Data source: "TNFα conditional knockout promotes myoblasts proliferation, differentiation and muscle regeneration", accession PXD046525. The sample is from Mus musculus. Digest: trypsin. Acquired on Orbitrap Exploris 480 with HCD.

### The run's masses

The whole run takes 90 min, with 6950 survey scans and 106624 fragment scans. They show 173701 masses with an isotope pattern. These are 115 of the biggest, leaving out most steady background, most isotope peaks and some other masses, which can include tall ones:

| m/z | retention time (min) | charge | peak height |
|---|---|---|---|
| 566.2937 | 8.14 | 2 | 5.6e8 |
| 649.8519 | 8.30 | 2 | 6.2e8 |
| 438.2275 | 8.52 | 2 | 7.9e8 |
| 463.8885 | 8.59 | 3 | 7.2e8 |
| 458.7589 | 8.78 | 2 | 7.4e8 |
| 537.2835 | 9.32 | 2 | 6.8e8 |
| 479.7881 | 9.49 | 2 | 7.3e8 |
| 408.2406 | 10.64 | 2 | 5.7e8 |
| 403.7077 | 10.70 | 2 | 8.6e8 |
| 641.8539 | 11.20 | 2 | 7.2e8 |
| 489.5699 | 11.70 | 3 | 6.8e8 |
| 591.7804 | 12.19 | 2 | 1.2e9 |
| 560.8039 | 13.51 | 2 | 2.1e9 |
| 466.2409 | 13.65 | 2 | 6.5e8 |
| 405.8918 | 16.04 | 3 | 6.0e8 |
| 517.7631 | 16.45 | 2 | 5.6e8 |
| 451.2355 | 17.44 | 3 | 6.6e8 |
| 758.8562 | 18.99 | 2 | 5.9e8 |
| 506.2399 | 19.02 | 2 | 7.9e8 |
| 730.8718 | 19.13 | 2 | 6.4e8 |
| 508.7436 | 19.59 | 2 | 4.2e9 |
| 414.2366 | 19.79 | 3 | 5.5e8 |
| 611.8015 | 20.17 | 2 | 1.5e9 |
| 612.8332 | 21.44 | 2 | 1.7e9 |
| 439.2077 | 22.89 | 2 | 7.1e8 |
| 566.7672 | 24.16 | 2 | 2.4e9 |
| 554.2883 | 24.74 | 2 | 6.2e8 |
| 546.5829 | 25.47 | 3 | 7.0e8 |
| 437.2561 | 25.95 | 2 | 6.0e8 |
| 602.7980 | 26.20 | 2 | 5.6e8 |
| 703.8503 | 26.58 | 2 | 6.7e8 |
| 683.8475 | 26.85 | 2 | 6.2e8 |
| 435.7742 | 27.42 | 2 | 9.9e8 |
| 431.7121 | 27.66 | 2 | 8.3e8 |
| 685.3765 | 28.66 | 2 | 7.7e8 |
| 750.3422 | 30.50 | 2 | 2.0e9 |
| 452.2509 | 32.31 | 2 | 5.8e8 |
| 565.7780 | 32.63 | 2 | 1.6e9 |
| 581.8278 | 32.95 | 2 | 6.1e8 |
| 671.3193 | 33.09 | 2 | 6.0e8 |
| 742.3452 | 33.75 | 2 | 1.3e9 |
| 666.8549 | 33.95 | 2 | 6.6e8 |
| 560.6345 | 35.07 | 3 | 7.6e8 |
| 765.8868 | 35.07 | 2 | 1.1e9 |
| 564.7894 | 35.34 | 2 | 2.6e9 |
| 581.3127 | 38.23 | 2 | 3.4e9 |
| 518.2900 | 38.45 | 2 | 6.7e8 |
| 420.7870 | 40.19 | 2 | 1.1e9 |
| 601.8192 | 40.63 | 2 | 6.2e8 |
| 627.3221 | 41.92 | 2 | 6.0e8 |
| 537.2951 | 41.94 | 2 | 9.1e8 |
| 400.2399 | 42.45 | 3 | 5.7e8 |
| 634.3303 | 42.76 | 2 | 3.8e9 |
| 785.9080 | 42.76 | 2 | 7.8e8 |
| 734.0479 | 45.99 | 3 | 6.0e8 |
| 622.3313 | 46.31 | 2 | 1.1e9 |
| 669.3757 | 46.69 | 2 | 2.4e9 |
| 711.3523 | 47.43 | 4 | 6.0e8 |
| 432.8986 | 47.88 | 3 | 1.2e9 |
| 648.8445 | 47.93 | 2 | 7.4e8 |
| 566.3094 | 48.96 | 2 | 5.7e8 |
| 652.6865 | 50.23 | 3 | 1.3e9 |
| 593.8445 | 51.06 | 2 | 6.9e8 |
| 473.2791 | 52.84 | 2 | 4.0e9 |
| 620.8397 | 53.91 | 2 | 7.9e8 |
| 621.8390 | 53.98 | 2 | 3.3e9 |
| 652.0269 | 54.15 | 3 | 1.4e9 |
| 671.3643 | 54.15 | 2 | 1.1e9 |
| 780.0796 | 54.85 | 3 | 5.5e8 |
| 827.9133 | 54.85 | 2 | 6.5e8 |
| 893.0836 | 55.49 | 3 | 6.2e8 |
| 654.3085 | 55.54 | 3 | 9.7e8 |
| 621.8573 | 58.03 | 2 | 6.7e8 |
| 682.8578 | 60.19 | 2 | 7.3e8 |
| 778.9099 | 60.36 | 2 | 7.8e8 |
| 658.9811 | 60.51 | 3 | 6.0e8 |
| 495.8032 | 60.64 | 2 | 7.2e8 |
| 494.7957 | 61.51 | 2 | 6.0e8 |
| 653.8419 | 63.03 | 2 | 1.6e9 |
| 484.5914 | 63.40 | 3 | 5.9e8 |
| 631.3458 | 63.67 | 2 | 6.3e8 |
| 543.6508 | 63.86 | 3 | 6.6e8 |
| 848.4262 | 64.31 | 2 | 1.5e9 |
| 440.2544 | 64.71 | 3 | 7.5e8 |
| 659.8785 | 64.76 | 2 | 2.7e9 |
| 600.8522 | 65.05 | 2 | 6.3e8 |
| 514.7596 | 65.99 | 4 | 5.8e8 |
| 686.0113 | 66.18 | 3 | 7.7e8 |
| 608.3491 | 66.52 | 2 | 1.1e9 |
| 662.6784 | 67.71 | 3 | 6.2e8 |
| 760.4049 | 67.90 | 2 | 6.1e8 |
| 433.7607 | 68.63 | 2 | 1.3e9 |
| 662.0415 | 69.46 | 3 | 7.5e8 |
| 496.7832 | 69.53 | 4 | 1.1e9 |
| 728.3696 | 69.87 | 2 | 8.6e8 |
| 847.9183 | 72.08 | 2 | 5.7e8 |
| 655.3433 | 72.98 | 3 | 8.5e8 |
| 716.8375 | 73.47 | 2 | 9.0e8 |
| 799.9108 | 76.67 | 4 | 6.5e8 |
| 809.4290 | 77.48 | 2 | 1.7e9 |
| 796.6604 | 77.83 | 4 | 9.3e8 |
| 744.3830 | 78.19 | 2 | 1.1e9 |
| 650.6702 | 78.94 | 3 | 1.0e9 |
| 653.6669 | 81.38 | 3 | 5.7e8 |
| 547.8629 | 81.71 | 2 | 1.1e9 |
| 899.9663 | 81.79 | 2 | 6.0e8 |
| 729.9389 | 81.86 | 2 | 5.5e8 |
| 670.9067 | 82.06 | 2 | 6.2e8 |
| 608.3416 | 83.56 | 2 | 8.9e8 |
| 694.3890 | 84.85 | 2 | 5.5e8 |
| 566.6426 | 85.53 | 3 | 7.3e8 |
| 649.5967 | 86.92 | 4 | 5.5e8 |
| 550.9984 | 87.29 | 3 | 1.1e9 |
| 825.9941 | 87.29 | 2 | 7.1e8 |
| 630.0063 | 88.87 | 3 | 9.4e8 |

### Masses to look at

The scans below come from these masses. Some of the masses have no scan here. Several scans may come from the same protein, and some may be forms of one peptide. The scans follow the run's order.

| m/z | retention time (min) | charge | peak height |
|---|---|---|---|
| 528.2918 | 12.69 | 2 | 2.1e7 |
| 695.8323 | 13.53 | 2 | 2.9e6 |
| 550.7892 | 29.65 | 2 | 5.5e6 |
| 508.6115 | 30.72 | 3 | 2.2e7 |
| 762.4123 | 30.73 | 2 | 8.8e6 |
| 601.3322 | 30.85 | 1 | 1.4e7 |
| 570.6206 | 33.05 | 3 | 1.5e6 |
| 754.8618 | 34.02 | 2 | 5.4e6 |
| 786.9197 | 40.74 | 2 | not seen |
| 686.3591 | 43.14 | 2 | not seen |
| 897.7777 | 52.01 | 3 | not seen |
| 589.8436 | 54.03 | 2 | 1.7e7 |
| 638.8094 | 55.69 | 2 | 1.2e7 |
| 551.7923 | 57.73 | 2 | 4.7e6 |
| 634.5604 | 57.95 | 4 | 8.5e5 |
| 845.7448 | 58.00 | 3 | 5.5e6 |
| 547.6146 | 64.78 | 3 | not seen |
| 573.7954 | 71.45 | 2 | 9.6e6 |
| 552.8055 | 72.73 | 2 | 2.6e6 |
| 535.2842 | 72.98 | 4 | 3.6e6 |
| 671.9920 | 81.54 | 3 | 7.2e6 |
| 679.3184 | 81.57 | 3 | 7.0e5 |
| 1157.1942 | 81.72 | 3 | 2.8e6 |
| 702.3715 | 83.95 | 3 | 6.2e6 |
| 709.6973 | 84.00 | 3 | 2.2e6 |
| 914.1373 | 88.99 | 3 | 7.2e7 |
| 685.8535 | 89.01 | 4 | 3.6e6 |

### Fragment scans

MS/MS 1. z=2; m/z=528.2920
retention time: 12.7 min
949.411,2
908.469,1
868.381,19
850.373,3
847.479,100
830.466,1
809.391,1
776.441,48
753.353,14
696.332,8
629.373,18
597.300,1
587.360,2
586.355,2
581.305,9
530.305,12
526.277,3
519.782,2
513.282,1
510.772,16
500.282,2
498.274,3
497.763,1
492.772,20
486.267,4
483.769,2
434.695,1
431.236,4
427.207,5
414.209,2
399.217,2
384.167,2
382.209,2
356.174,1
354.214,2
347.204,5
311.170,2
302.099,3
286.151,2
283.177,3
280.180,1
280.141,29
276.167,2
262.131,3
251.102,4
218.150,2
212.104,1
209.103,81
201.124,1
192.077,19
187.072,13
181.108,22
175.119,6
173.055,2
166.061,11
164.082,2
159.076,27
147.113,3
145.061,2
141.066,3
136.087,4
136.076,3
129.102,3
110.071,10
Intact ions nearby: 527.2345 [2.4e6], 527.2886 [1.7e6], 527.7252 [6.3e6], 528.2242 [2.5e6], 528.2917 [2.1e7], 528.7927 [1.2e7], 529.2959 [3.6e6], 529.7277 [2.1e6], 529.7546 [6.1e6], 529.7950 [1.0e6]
Peak identities: y1 (175.119); y3 (431.236); y4 (530.305); y5 (629.373); y6 (776.441); y7 (847.479); y8²⁺ (492.772); b2 (209.103); b3 (280.141); b4 (427.207); b5 (526.277); y2-NH3 (286.151); y3-NH3 (414.209); y4-NH3 (513.282); b3-H2O (262.131); a2 (181.108); a4 (399.217); precursor-NH3²⁺ (519.782); int. HAF (356.174); imm H (110.071)
Best hit: AHAFVVQQR [99%]
Source protein: Plectin (Plec, Q9QXS1)

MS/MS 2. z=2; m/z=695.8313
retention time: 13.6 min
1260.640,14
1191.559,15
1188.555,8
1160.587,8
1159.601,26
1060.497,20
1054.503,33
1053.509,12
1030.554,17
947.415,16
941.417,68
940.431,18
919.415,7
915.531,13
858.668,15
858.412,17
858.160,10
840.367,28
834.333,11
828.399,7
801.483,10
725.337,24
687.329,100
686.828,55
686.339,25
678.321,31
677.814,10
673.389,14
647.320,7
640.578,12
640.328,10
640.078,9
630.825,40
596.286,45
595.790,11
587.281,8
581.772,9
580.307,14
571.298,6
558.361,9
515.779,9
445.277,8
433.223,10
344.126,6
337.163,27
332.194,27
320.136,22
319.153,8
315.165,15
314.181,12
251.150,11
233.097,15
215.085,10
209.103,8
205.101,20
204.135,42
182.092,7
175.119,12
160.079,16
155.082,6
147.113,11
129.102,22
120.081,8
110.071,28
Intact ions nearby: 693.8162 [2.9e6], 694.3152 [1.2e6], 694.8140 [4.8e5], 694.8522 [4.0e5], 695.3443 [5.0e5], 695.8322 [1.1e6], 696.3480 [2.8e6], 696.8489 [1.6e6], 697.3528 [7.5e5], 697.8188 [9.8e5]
Peak identities: y1 (175.119); y5 (725.337); y6 (840.367); y7 (941.417); y8 (1054.503); y9 (1191.559); y9²⁺ (596.286); b3 (337.163); y9-H2O²⁺ (587.281); b2-H2O (182.092); b3-H2O (319.153); b3-NH3 (320.136); b4-NH3 (433.223); precursor-H2O²⁺ (686.828); int. AH (209.103); int. HL (251.150); imm H (110.071)
Best hit: QAHLTN(deam)QYMQR [95%]
Source protein: Polyadenylate-binding protein 1 (Pabpc1, P29341)

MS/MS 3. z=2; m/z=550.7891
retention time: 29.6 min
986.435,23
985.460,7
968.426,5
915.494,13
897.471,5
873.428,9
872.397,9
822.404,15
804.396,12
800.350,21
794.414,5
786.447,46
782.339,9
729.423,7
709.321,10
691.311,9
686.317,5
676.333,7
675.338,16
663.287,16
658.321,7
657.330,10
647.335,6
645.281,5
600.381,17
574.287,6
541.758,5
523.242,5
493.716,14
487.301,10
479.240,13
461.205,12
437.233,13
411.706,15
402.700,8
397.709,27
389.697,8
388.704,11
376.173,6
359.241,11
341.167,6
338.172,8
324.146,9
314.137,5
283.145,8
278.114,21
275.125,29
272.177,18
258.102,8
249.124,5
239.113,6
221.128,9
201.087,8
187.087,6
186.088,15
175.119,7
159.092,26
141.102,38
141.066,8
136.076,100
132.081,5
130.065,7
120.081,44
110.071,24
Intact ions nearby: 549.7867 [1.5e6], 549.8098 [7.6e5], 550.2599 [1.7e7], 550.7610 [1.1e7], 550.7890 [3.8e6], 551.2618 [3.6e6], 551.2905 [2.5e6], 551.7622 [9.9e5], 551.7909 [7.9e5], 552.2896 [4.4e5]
Peak identities: y1 (175.119); y3 (359.241); y4 (487.301); y5 (600.381); y6 (729.423); y7 (786.447); y8 (915.494); b3 (186.088); y8-H2O (897.471)
Best hit: GGAEGELQALR [90%]
Source protein: Plectin (Plec, Q9QXS1)

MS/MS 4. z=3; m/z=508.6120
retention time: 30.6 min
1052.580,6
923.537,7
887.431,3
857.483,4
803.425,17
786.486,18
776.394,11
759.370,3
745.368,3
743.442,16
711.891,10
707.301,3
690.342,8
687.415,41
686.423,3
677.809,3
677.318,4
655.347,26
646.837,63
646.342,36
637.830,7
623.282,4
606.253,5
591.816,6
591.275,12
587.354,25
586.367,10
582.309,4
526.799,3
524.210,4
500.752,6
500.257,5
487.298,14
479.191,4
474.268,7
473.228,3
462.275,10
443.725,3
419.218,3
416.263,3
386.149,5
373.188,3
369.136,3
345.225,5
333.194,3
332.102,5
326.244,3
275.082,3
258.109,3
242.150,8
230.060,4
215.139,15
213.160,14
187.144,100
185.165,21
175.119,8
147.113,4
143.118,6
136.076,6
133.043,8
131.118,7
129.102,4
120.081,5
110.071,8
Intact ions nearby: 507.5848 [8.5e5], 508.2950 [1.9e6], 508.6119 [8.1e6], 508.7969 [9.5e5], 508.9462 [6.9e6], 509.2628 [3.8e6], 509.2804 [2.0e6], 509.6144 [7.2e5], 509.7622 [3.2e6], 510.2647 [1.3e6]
Peak identities: y1 (175.119); y3 (416.263); y4 (487.298); y5 (586.367); y6 (687.415); y7 (786.486); y8 (923.537); y8²⁺ (462.275); y9 (1052.580); y9²⁺ (526.799); y11²⁺ (655.347); y12²⁺ (711.891); b2 (215.139); y10-H2O²⁺ (582.309); y11-H2O²⁺ (646.342); y11-NH3²⁺ (646.837); a2 (187.144); int. LQ (242.150); int. QE (258.109); int. QEEH (524.210); imm H (110.071)
Best hit: TLQEEHVTVAQLR [99%]
Source protein: Plectin (Plec, Q9QXS1)
Another precursor seems to contribute: C(cam)NGVLEGIR/2 at m/z 509.26, with b2 (275.082); b3 (332.102); y3 (345.225); y4 (474.268); y5 (587.354); y6 (686.423); y7 (743.442); y8 (857.483)

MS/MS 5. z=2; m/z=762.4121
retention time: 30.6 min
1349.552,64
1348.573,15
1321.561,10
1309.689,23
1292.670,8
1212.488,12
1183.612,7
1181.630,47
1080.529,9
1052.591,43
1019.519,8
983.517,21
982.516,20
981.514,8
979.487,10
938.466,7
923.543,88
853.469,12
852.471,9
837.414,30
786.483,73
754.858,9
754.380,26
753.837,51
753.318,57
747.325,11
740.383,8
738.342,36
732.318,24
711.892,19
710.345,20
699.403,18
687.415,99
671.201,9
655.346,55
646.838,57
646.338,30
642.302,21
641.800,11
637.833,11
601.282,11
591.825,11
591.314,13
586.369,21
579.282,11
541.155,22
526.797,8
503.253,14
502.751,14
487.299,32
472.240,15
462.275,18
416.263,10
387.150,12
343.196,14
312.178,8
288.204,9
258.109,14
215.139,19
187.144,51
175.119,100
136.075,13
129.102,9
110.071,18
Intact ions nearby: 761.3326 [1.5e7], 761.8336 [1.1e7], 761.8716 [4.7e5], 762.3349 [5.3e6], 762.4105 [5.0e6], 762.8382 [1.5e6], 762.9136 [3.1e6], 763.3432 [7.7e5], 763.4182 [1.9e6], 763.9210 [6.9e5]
The same neutral mass as scan 4, at another charge and at about the same time. The peaks in common include that scan's y6, y7, y8, y8²⁺, y9, y9²⁺, y11²⁺ and y12²⁺.
Peak identities: y1 (175.119); y2 (288.204); y3 (416.263); y4 (487.299); y5 (586.369); y6 (687.415); y7 (786.483); y8 (923.543); y8²⁺ (462.275); y9 (1052.591); y9²⁺ (526.797); y10 (1181.630); y10²⁺ (591.314); y11 (1309.689); y11²⁺ (655.346); y12²⁺ (711.892); b2 (215.139); b3 (343.196); b4 (472.240); b5 (601.282); b6 (738.342); b7 (837.414); b8 (938.466); y11-NH3 (1292.670); y11-H2O²⁺ (646.338); y11-NH3²⁺ (646.838); b9-H2O (1019.519); a2 (187.144); a6 (710.345); int. QE (258.109); int. QEE (387.150); imm H (110.071)
Best hit: TLQEEHVTVAQLR [99%]
Source protein: Plectin (Plec, Q9QXS1)

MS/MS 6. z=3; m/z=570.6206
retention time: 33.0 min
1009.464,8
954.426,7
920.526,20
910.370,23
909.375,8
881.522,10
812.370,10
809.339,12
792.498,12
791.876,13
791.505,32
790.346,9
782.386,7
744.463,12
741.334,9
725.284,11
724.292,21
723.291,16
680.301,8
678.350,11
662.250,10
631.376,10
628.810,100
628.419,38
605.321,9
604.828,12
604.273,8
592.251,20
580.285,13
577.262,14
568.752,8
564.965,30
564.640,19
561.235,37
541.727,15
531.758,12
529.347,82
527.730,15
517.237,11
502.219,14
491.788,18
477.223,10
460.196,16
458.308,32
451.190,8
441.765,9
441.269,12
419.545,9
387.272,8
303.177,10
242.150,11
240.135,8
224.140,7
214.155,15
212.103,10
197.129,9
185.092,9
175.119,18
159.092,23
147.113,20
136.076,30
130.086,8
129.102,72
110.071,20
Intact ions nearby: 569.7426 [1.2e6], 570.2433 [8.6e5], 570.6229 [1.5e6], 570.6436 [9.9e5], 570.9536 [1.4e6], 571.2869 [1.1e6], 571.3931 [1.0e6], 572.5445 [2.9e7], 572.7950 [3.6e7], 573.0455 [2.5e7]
Peak identities: y1 (175.119); y3 (387.272); y4 (458.308); y5 (529.347); y6 (628.419); y8 (920.526); y10²⁺ (604.828); b4 (502.219); b5 (662.250); b6 (790.346); b7²⁺ (460.196); b8²⁺ (541.727); y13-H2O²⁺ (782.386); b2-H2O (240.135); b3-H2O²⁺ (185.092); b7-H2O²⁺ (451.190); int. VAA (242.150); imm Y (136.076)
Best hit: KEEDC(cam)KEYVAAVLR [90%]
Source protein: Vacuolar protein sorting-associated protein 11 homolog (Vps11, Q91W86)

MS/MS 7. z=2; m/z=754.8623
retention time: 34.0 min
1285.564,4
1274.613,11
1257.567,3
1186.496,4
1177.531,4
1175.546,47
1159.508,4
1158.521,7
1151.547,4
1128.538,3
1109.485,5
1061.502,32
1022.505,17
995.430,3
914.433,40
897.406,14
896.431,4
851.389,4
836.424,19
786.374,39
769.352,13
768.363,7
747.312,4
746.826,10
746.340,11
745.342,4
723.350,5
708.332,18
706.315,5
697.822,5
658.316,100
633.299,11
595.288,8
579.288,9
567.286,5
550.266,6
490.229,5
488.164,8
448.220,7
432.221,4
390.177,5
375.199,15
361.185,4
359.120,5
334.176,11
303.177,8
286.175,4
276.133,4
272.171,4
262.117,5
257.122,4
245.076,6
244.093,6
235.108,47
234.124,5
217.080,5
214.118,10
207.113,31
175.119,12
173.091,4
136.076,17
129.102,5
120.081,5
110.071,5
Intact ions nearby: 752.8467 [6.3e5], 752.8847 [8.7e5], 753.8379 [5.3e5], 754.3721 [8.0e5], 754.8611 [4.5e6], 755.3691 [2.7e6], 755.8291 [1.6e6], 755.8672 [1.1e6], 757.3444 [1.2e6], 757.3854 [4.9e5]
Peak identities: y1 (175.119); y3 (375.199); y4 (490.229); y6 (658.316); y7 (786.374); y8 (914.433); y9 (1061.502); y10 (1175.546); y11 (1274.613); b2 (235.108); b3 (334.176); b4 (448.220); b5 (595.288); b6 (723.350); y7-H2O (768.363); y7-NH3 (769.352); y8-NH3 (897.406); y10-NH3 (1158.521); b6-NH3 (706.315); a2 (207.113); precursor-NH3²⁺ (746.340); int. VN (214.118); int. NF-CO (234.124); int. QQ (257.122); int. NF (262.117); int. FQ (276.133); int. VNF (361.185); int. NFQ (390.177); imm F (120.081); imm Y (136.076)
Best hit: AYVNFQQPADAER [99%]
Source protein: Polyadenylate-binding protein 1 (Pabpc1, P29341)

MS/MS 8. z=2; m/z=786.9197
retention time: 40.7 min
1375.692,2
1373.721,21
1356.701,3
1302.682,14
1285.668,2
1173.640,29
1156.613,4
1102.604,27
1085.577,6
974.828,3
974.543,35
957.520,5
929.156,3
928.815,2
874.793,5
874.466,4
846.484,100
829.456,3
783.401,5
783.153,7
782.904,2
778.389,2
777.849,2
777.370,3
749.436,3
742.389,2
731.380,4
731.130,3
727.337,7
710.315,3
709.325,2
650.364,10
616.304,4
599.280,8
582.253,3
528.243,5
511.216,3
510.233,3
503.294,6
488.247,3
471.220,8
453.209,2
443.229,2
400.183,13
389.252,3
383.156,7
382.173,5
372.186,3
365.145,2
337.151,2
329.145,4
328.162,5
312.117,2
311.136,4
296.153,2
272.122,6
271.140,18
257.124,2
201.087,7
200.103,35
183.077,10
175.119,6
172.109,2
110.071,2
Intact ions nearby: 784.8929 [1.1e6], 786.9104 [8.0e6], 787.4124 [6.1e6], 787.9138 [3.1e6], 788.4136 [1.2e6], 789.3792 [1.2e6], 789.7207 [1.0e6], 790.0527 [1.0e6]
Peak identities: y1 (175.119); y3 (389.252); y4 (503.294); y5 (650.364); y6 (749.436); y7 (846.484); y8 (974.543); y9 (1102.604); y10 (1173.640); y11 (1302.682); y12 (1373.721); b2 (200.103); b3 (271.140); b4 (400.183); b5 (471.220); b6 (599.280); b7 (727.337); y7-NH3 (829.456); y8-NH3 (957.520); y9-NH3 (1085.577); y10-NH3 (1156.613); y12-NH3 (1356.701); y13-H2O²⁺ (742.389); b2-NH3 (183.077); b4-H2O (382.173); b4-NH3 (383.156); b5-H2O (453.209); b6-NH3 (582.253); b7-H2O (709.325); b7-NH3 (710.315); a2 (172.109); a4 (372.186); int. AE (201.087); int. QQ (257.124); int. AEA (272.122); int. QAE-H2O (311.136); int. AQQ (328.162); int. QAE (329.145)
Best hit: AQAEAQQPVFNTLR [90%]
Source protein: Plectin (Plec, Q9QXS1)

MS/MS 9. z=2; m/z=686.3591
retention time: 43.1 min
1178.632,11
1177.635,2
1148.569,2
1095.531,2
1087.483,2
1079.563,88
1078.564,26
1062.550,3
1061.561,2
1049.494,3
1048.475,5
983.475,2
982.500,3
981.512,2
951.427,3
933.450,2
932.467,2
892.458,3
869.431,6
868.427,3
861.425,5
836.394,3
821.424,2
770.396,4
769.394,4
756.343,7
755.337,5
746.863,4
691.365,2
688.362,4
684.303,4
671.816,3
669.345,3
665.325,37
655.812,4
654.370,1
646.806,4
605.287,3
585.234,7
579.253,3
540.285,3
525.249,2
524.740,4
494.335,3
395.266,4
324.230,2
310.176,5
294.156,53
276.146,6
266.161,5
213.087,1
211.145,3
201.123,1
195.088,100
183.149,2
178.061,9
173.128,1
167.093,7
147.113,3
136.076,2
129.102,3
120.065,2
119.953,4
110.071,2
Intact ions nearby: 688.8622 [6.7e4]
Peak identities: y1 (147.113); y2 (310.176); y4 (585.234); y5 (684.303); y6 (755.337); y7 (868.427); y8 (981.512); y9 (1078.564); y10 (1177.635); b2 (195.088); b3 (294.156); b10 (1062.550); y1-H2O (129.102); b3-H2O (276.146); a2 (167.093); a3 (266.161); int. PL-CO (183.149); int. PL (211.145); int. PLI (324.230); int. PLIA (395.266); int. PLIAV (494.335); imm H (110.071); imm Y (136.076)
Best hit: GHVPLIAVC(cam)DYK [99%]
Source protein: Plectin (Plec, Q9QXS1)

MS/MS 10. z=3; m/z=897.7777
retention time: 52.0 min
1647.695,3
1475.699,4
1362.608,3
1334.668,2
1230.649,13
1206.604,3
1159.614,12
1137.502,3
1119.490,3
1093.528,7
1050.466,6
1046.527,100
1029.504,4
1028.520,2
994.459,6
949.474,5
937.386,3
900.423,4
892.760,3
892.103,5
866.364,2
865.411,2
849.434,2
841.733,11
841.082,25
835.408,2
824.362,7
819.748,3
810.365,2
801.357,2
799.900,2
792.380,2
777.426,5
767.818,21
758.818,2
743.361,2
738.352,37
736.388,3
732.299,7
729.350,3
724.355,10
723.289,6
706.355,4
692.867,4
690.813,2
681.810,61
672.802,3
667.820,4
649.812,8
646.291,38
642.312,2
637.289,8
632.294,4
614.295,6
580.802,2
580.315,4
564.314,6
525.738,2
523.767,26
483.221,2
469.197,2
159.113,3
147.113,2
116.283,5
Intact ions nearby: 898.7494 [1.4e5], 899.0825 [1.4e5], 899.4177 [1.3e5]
Peak identities: y6 (736.388); y7 (865.411); y8 (994.459); y9 (1093.528); y10 (1206.604); y11 (1334.668); b5 (642.312); b12²⁺ (743.361); b13²⁺ (799.900); b14²⁺ (849.434); precursor-NH3³⁺ (892.103)
Best hit: RLQEDKEQMAQQLVEETQGFQR [90%]
Source protein: Plectin (Plec, Q9QXS1)

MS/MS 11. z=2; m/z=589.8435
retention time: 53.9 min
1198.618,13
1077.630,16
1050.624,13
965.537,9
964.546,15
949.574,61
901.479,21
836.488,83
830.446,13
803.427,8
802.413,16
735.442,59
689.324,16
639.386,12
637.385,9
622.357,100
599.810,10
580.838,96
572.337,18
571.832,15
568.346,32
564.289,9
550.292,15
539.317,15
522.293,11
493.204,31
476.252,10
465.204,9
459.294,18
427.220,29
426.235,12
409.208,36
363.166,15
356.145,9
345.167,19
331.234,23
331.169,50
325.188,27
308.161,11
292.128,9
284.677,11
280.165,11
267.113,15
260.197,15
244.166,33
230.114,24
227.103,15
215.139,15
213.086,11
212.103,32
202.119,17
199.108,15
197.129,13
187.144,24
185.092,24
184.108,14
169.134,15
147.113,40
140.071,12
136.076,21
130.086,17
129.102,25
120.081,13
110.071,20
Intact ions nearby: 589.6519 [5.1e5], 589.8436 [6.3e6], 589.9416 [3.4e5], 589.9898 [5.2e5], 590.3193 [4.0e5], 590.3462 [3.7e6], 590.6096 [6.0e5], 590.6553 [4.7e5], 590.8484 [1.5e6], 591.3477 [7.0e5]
Peak identities: y1 (147.113); y2 (260.197); y3 (331.234); y4 (459.294); y5 (622.357); y6 (735.442); y7 (836.488); y8 (949.574); y9 (1050.624); b2 (230.114); y1-H2O (129.102); y1-NH3 (130.086); b2-H2O (212.103); b2-NH3 (213.086); b3-H2O (325.188); b4-H2O (426.235); b4-NH3 (427.220); b5-H2O (539.317); b7-H2O (830.446); b8-H2O (901.479); a2 (202.119); precursor-H2O²⁺ (580.838); int. TL-CO (187.144); int. TL-H2O (197.129); int. TL (215.139); int. YQ (292.128); int. YQA (363.166); int. IYQA (476.252); imm Y (136.076)
Best hit: QTLTIYQALK [99%]
Source protein: Plectin (Plec, Q9QXS1)

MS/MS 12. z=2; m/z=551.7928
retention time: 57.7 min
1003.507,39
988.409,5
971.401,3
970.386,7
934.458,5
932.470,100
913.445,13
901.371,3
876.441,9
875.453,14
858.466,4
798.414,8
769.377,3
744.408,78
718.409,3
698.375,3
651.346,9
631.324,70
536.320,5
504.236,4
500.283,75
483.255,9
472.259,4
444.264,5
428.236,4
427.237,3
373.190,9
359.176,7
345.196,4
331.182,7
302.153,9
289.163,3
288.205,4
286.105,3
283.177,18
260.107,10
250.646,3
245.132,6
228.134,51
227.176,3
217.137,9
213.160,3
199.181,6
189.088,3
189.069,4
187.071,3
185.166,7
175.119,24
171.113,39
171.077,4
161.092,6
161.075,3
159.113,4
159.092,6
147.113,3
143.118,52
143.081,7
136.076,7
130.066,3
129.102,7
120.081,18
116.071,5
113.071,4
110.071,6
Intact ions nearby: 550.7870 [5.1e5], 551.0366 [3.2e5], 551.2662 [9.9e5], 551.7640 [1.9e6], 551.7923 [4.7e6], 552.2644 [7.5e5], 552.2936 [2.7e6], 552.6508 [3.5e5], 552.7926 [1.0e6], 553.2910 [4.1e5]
Peak identities: y1 (175.119); y4 (500.283); y5 (631.324); y6 (744.408); y7 (875.453); y8 (932.470); y9 (1003.507); b2 (171.113); b3 (228.134); b4 (359.176); b5 (472.259); y4-NH3 (483.255); a2 (143.118); a4 (331.182); a5 (444.264); int. GM-CO (161.075); int. GM (189.069); int. ML-CO (217.137); int. ML (245.132); int. AGM (260.107); int. GML (302.153); int. AGML (373.190)
Best hit: VAGMLMPLDR [99%]
Source protein: Plectin (Plec, Q9QXS1)
Another precursor seems to contribute: STDFDTFLR/2 at m/z 551.26, with b2 (189.088); y2 (288.205); y4 (536.320); y5 (651.346); y6 (798.414); y7 (913.445)

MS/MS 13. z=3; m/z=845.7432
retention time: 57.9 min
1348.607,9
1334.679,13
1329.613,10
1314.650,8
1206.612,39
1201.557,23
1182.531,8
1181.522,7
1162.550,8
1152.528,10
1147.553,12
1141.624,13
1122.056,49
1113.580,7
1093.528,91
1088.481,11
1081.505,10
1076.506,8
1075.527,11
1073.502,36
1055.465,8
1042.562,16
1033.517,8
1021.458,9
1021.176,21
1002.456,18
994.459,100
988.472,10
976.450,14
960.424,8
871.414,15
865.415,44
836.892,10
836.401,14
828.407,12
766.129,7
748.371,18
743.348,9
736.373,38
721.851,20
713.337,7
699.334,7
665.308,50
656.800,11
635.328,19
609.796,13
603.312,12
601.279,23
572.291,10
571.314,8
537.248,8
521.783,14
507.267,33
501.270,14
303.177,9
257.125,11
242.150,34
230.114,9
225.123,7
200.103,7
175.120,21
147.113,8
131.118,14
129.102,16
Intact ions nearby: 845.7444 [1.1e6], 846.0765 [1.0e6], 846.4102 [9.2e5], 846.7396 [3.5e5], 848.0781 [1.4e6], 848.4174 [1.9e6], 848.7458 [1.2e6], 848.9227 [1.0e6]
Relative to scan 10, the neutral mass is about 156.10 Da lighter. The peaks in common include that scan's y6, y7, y8, y9, y10 and y11. Shifted by that mass, divided by the ion's charge: that scan's b12²⁺ to 665.308 (b11²⁺ here), b13²⁺ to 721.851 (b12²⁺ here).
Peak identities: y1 (175.120); y2 (303.177); y4 (507.267); y5 (635.328); y6 (736.373); y7 (865.415); y8 (994.459); y9 (1093.528); y10 (1206.612); y11 (1334.679); b2 (242.150); b7 (871.414); b8 (1002.456); b9 (1073.502); b9²⁺ (537.248); b10 (1201.557); b10²⁺ (601.279); b11 (1329.613); b11²⁺ (665.308); b12²⁺ (721.851); y8-H2O (976.450); y9-NH3 (1076.506); b2-NH3 (225.123); b11-NH3²⁺ (656.800); b12-NH3²⁺ (713.337); int. AQ (200.103); int. TQ (230.114); int. QQ (257.125)
Best hit: LQEDKEQMAQQLVEETQGFQR [99%]
Source protein: Plectin (Plec, Q9QXS1)

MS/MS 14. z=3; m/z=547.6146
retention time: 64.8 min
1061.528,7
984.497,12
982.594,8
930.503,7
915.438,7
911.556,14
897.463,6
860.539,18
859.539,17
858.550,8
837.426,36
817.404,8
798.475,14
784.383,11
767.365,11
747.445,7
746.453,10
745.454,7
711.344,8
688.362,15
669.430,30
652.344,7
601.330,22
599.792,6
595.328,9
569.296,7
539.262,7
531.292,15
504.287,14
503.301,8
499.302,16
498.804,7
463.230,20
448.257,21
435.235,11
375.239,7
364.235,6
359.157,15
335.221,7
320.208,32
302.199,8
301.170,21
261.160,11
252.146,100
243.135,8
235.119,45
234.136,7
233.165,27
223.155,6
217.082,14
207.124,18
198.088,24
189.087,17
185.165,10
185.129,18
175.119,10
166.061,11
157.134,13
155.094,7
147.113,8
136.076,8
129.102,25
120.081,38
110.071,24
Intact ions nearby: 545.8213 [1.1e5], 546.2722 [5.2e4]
Peak identities: y1 (175.119); y3 (375.239); y5 (601.330); y5²⁺ (301.170); y6 (688.362); y7 (817.404); y8 (930.503); y9 (1061.528); y10²⁺ (599.792); b2 (217.082); b6 (711.344); a2 (189.087); imm H (110.071)
Best hit: SELLHMLESPESLR [99%]
Source protein: Polyadenylate-binding protein 1 (Pabpc1, P29341)

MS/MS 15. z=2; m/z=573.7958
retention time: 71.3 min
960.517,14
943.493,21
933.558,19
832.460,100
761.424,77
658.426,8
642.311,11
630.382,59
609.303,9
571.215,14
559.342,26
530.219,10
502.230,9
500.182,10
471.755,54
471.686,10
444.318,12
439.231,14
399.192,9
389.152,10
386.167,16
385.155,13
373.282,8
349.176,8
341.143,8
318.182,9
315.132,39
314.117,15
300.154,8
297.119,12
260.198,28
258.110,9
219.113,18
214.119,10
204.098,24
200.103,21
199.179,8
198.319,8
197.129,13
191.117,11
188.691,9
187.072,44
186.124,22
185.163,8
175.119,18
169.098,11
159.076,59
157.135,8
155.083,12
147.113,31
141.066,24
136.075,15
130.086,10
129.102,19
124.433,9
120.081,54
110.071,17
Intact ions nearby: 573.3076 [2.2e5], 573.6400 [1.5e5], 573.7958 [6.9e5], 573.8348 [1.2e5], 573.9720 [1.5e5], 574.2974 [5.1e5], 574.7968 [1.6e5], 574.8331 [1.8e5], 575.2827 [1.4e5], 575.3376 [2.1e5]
Peak identities: y1 (147.113); y2 (260.198); y3 (373.282); y4 (444.318); y5 (559.342); y6 (630.382); y7 (761.424); y8 (832.460); y9 (960.517); b2 (187.072); b3 (315.132); b4 (386.167); y1-H2O (129.102); y1-NH3 (130.086); y9-NH3 (943.493); y9-H2O²⁺ (471.755); b3-H2O (297.119); b5-NH3 (500.182); b6-NH3 (571.215); a2 (159.076); int. AQ (200.103); int. ADA (258.110); int. DAL (300.154); int. AMAD (389.152)
Best hit: N(deam)AQAMADALLK [95%]
Source protein: Serine hydroxymethyltransferase, mitochondrial (Shmt2, Q9CZN7)

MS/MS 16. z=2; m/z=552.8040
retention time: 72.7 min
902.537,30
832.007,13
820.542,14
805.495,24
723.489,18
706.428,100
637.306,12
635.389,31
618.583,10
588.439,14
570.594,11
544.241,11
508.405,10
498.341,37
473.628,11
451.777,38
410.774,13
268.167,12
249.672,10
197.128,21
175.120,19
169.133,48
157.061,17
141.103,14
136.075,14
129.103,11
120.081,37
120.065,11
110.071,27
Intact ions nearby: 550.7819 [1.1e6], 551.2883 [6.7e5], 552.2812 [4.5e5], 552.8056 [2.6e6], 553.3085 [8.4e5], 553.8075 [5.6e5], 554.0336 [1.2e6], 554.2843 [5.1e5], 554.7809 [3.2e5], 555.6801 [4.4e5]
Peak identities: y1 (175.120); y5 (635.389); y6 (706.428); y7 (805.495); y8²⁺ (451.777); int. PV-CO (169.133); int. PV (197.128); int. PVA (268.167); imm F (120.081)
Best hit: SDPVASLIFR [90%]
Source protein: Isoform 2 of Dysferlin (Dysf, Q9ESD7-2)

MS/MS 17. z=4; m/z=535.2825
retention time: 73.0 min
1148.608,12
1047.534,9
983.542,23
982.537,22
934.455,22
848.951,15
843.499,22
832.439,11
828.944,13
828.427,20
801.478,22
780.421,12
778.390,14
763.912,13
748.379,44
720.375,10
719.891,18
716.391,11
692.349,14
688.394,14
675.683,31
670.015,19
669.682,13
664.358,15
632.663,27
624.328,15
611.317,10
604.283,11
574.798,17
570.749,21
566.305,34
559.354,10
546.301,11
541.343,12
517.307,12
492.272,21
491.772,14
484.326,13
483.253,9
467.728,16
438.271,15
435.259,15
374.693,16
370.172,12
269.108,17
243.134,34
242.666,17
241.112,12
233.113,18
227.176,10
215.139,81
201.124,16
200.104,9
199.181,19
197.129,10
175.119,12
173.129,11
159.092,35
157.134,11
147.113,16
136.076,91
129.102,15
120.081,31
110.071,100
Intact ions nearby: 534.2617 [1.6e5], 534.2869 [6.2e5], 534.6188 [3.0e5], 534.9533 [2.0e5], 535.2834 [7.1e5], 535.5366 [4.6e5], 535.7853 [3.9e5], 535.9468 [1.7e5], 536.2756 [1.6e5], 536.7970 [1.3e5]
Peak identities: y2 (233.113); y3 (370.172); y4 (483.253); y5 (611.317); y6 (748.379); y6²⁺ (374.693); y7 (934.455); y7²⁺ (467.728); y8 (1047.534); y9²⁺ (574.798); y10²⁺ (624.328); y12²⁺ (716.391); y13²⁺ (780.421); y14²⁺ (848.951); y14³⁺ (566.305); y16³⁺ (632.663); y17³⁺ (675.683); b2 (243.134); b7 (778.390); b10²⁺ (546.301); b14²⁺ (828.427); a2 (215.139); int. VT-CO (173.129); int. AQ (200.104); int. VT (201.124); imm H (110.071); imm W (159.092)
Best hit: LEAQHQALVTLWHQLHVD [99%]
Source protein: Plectin (Plec, Q9QXS1)

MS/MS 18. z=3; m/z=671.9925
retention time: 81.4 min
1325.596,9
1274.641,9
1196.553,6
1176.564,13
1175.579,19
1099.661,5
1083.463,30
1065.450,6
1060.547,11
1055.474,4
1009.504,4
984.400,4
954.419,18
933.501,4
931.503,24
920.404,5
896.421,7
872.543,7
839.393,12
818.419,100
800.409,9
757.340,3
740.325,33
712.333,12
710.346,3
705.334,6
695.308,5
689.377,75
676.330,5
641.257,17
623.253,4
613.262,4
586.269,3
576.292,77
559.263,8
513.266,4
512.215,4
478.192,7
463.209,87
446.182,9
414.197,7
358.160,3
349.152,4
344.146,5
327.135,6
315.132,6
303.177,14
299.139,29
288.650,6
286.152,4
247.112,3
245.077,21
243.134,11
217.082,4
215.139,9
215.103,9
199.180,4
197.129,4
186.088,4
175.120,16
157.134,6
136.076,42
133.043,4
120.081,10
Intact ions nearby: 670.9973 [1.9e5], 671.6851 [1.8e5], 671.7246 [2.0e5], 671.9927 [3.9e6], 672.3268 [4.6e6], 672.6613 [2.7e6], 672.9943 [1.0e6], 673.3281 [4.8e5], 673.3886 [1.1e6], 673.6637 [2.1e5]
Peak identities: y1 (175.120); y2 (303.177); y3 (463.209); y4 (576.292); y4²⁺ (288.650); y5 (689.377); y6 (818.419); y7 (931.503); y8 (1060.547); y9 (1175.579); y10 (1274.641); b2 (327.135); b5 (512.215); b6 (641.257); b7 (740.325); b8 (839.393); b9 (954.419); b10 (1083.463); b11 (1196.553); b12 (1325.596); y2-NH3 (286.152); y3-NH3 (446.182); y4-NH3 (559.263); y6-H2O (800.409); b10-H2O (1065.450); a2 (299.139); a6 (613.262); a7 (712.333); a10 (1055.474); int. GGA (186.088); int. VD (215.103); int. EI-CO (215.139); int. DE-CO (217.082); int. EI (243.134); int. DE (245.077); int. GGAE (315.132); int. VDE (344.146); int. YGGA (349.152); int. DEI (358.160); imm C(cam) (133.043); imm Y (136.076)
Best hit: YYGGAEVVDEIELLC(cam)QR [99%]
Source protein: Serine hydroxymethyltransferase, mitochondrial (Shmt2, Q9CZN7)

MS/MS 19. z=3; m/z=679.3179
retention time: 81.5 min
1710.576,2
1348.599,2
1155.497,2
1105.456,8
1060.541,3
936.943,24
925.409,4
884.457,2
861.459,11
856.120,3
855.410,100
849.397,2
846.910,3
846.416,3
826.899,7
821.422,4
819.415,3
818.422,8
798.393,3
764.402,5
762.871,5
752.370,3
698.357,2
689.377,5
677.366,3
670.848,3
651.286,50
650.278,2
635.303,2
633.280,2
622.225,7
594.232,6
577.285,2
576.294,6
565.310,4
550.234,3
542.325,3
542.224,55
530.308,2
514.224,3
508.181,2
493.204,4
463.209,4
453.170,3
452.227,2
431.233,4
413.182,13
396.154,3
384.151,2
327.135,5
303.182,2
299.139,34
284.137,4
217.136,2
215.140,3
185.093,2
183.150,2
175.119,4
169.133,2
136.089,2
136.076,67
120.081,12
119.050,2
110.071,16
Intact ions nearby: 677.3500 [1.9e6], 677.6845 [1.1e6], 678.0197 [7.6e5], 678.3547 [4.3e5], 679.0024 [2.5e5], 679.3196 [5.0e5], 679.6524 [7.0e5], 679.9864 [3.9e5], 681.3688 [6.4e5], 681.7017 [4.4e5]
Relative to scan 18, this peptide measures about 21.98 Da heavier. Recurring here: scan 18's b2, y1, y2, y3, y4, y5, y6 and y8. Moved by the same mass: that scan's b10 to 1105.456.
Peak identities: y1 (175.119); y2 (303.182); y3 (463.209); y4 (576.294); y5 (689.377); y6 (818.422); y8 (1060.541); y11²⁺ (698.357); y12²⁺ (762.871); y13²⁺ (798.393); y14²⁺ (826.899); y15²⁺ (855.410); y16²⁺ (936.943); b2 (327.135); b3 (384.151); b10 (1105.456); y15-H2O²⁺ (846.416); y15-NH3²⁺ (846.910); a2 (299.139); imm Y (136.076)
Best hit: YYGGAEVVDEIELLC(cam)QR plus a sodium ion in place of a proton (+21.982 Da), site not determined [90%]
Source protein: Serine hydroxymethyltransferase, mitochondrial (Shmt2, Q9CZN7)

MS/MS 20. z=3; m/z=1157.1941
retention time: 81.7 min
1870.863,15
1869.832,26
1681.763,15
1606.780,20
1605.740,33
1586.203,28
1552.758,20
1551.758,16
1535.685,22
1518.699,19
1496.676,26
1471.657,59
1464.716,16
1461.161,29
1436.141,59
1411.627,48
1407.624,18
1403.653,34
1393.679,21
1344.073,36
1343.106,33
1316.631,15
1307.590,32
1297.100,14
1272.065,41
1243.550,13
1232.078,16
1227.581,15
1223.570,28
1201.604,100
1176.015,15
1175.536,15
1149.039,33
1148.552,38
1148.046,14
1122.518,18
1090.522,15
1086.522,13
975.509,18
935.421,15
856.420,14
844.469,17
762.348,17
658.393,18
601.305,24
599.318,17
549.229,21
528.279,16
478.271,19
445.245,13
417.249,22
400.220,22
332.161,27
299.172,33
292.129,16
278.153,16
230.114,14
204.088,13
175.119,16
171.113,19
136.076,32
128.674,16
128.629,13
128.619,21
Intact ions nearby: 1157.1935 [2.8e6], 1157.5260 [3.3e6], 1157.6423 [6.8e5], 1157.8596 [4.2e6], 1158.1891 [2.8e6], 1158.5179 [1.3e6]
Peak identities: y1 (175.119); y5 (658.393); y6 (844.469); y7 (975.509); y9 (1201.604); y9²⁺ (601.305); y10 (1316.631); y11 (1403.653); y12 (1518.699); y13 (1605.740); y21²⁺ (1243.550); y22²⁺ (1272.065); y23²⁺ (1307.590); y24²⁺ (1343.106); y25²⁺ (1407.624); y26²⁺ (1436.141); y27²⁺ (1471.657); y28²⁺ (1535.685); y29²⁺ (1586.203); b2 (171.113); b3 (299.172); b4 (400.220); b5 (528.279); b6 (599.318); b9 (856.420); b13 (1227.581); b16-NH3 (1496.676); int. QT (230.114)
Best hit: VAQTQAGEAAGGWTGQESLSDSDPEMWELLQR, carrying a sodium ion in place of a proton (+21.982 Da) at an undetermined site [90%]
Source protein: Serine hydroxymethyltransferase, mitochondrial (Shmt2, Q9CZN7)

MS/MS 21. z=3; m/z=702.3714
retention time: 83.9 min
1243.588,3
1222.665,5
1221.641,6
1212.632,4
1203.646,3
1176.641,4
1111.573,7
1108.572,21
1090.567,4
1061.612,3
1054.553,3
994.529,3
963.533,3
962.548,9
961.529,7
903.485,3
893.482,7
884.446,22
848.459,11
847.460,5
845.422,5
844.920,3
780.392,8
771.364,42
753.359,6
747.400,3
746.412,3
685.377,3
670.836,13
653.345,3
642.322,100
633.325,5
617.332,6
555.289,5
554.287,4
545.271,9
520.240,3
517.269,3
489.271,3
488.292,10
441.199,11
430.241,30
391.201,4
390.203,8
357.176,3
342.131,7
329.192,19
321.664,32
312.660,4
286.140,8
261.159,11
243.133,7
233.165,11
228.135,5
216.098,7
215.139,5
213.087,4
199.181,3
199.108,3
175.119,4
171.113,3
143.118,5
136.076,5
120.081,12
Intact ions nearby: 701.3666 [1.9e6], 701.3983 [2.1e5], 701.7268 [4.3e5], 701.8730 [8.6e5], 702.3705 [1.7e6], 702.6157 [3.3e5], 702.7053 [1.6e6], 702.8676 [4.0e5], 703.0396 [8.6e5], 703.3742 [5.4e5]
Peak identities: y1 (175.119); y3 (329.192); y4 (430.241); y5 (545.271); y6 (642.322); y6²⁺ (321.664); y7 (771.364); y8 (884.446); y10 (1054.553); y11 (1111.573); y12 (1212.632); y18³⁺ (653.345); b2 (261.159); b3 (390.203); b4 (489.271); b5 (617.332); b6 (780.392); b7 (893.482); b8 (994.529); b10 (1108.572); b11 (1221.641); y6-H2O²⁺ (312.660); y7-H2O (753.359); b10-H2O (1090.567); b11-H2O (1203.646); a2 (233.165); int. GL-CO (143.118); int. GL (171.113); int. TP (199.108); int. PD (213.087); int. LT (215.139); int. TGG (216.098); int. VQ (228.135); int. LE (243.133); int. EPD (342.131); int. EVQ (357.176); int. VQY (391.201); int. EVQY (520.240); imm F (120.081); imm Y (136.076)
Best hit: FLEVQYLTGGLIEPDTPGR [99%]
Source protein: Plectin (Plec, Q9QXS1)

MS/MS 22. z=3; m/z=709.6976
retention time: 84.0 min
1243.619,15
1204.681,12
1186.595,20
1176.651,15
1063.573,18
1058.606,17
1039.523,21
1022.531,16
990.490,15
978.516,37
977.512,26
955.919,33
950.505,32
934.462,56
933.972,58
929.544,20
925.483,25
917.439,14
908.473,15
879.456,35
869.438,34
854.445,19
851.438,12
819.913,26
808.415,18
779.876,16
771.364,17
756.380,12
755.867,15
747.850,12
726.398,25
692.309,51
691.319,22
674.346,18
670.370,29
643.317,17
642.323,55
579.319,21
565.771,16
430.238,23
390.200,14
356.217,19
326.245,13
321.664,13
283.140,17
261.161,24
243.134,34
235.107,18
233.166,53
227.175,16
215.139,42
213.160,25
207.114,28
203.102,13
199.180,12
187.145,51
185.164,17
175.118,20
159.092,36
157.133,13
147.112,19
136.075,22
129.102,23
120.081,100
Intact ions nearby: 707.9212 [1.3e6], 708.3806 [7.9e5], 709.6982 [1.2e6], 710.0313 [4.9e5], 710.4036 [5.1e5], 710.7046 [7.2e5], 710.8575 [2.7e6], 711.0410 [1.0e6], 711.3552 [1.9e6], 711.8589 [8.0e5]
Peak identities: nothing assigned
Best hit: no reliable match

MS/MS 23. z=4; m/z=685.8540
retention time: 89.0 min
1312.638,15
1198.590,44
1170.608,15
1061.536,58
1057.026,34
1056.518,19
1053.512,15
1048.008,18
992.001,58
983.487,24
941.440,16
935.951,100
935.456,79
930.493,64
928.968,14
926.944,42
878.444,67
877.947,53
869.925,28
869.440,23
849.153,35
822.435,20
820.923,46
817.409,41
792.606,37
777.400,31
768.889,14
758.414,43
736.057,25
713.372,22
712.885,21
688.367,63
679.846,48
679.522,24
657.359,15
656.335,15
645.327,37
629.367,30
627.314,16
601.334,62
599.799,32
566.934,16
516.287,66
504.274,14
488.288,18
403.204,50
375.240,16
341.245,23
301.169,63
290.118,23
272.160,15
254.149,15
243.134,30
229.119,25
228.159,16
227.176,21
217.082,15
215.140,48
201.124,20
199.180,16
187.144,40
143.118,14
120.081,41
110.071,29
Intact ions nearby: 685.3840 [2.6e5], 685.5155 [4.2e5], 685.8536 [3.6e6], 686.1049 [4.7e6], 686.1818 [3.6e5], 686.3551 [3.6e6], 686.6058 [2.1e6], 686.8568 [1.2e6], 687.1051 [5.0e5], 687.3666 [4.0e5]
Against scan 14, this peptide measures about 1099.56 Da heavier. The peaks in common include scan 14's y3, y5, y5²⁺, y6, y7, y8, y9 and y10²⁺.
Peak identities: y3 (375.240); y4 (504.274); y5 (601.334); y5²⁺ (301.169); y6 (688.367); y7 (817.409); y8 (930.493); y9 (1061.536); y10 (1198.590); y10²⁺ (599.799); y11²⁺ (656.335); y12²⁺ (712.885); y13²⁺ (777.400); y14²⁺ (820.923); y15²⁺ (877.947); y16²⁺ (935.456); y17²⁺ (992.001); y18²⁺ (1056.518); b2 (215.140); b3 (272.160); b4 (403.204); b5 (516.287); b6 (629.367); b7 (758.414); y13-NH3²⁺ (768.889); y15-NH3²⁺ (869.440); y16-NH3²⁺ (926.944); y17-NH3²⁺ (983.487); y18-NH3²⁺ (1048.008); b3-H2O (254.149); a2 (187.144); a5 (488.288); int. LL-CO (199.180); int. SL (201.124); int. SE (217.082); int. LL (227.176); int. ID (229.119); int. LE (243.134); int. TGM (290.118); imm H (110.071); y15²⁺ isotope (878.444); y16²⁺ isotope (935.951); y18²⁺ isotope (1057.026)
Best hit: ITGMLLEIDNSELLHMLESPESLR [99%]
Source protein: Polyadenylate-binding protein 1 (Pabpc1, P29341)

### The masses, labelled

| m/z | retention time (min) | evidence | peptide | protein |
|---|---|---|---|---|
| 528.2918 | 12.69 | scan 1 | AHAFVVQQR | Plec |
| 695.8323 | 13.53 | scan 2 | QAHLTN(deam)QYMQR | Pabpc1 |
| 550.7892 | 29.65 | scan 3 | GGAEGELQALR | Plec |
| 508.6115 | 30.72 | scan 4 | TLQEEHVTVAQLR | Plec |
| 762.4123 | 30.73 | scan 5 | TLQEEHVTVAQLR | Plec |
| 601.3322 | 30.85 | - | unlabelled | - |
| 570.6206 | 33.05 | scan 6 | KEEDC(cam)KEYVAAVLR | Vps11 |
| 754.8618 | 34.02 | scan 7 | AYVNFQQPADAER | Pabpc1 |
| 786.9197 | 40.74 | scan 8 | AQAEAQQPVFNTLR | Plec |
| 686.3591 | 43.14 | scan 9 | GHVPLIAVC(cam)DYK | Plec |
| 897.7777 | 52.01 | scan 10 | RLQEDKEQMAQQLVEETQGFQR | Plec |
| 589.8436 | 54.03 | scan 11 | QTLTIYQALK | Plec |
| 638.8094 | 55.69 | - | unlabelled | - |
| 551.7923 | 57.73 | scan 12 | VAGMLMPLDR | Plec |
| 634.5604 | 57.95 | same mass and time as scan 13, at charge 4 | LQEDKEQMAQQLVEETQGFQR | Plec |
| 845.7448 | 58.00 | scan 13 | LQEDKEQMAQQLVEETQGFQR | Plec |
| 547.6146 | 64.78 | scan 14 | SELLHMLESPESLR | Pabpc1 |
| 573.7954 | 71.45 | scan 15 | N(deam)AQAMADALLK | Shmt2 |
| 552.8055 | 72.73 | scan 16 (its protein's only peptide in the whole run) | SDPVASLIFR | Dysf (rests on one peptide) |
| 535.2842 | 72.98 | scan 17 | LEAQHQALVTLWHQLHVD | Plec |
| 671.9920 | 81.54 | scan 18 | YYGGAEVVDEIELLC(cam)QR | Shmt2 |
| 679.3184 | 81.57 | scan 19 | YYGGAEVVDEIELLC(cam)QR, carrying a sodium ion in place of a proton (+21.982 Da) at an undetermined site | Shmt2 |
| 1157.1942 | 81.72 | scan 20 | VAQTQAGEAAGGWTGQESLSDSDPEMWELLQR + a sodium ion in place of a proton (+21.982 Da) (site open) | Shmt2 |
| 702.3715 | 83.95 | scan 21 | FLEVQYLTGGLIEPDTPGR | Plec |
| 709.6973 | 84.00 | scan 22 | unlabelled | - |
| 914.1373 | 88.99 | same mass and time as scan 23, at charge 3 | ITGMLLEIDNSELLHMLESPESLR | Pabpc1 |
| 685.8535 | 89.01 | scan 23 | ITGMLLEIDNSELLHMLESPESLR | Pabpc1 |

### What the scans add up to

- Scans 1, 3, 4, 5, 8, 9, 10, 11, 12, 13, 17 and 21: 11 peptides of Plectin (Plec, Q9QXS1). These scans cover residues 2-11, 950-961, 1017-1034, 1282-1295, 1614-1624, 1740-1752, 2198-2206, 2490-2511, 3846-3855 and 4531-4549 of its 4691 residues.
- Scans 2, 7, 14 and 23: 4 peptides of Polyadenylate-binding protein 1 (Pabpc1, P29341). These scans cover residues 55-67, 375-385 and 581-604 of its 636 residues.
- Scans 15, 18, 19 and 20: 3 peptides of Serine hydroxymethyltransferase, mitochondrial (Shmt2, Q9CZN7). These scans cover residues 31-62, 105-121 and 357-367 of its 504 residues.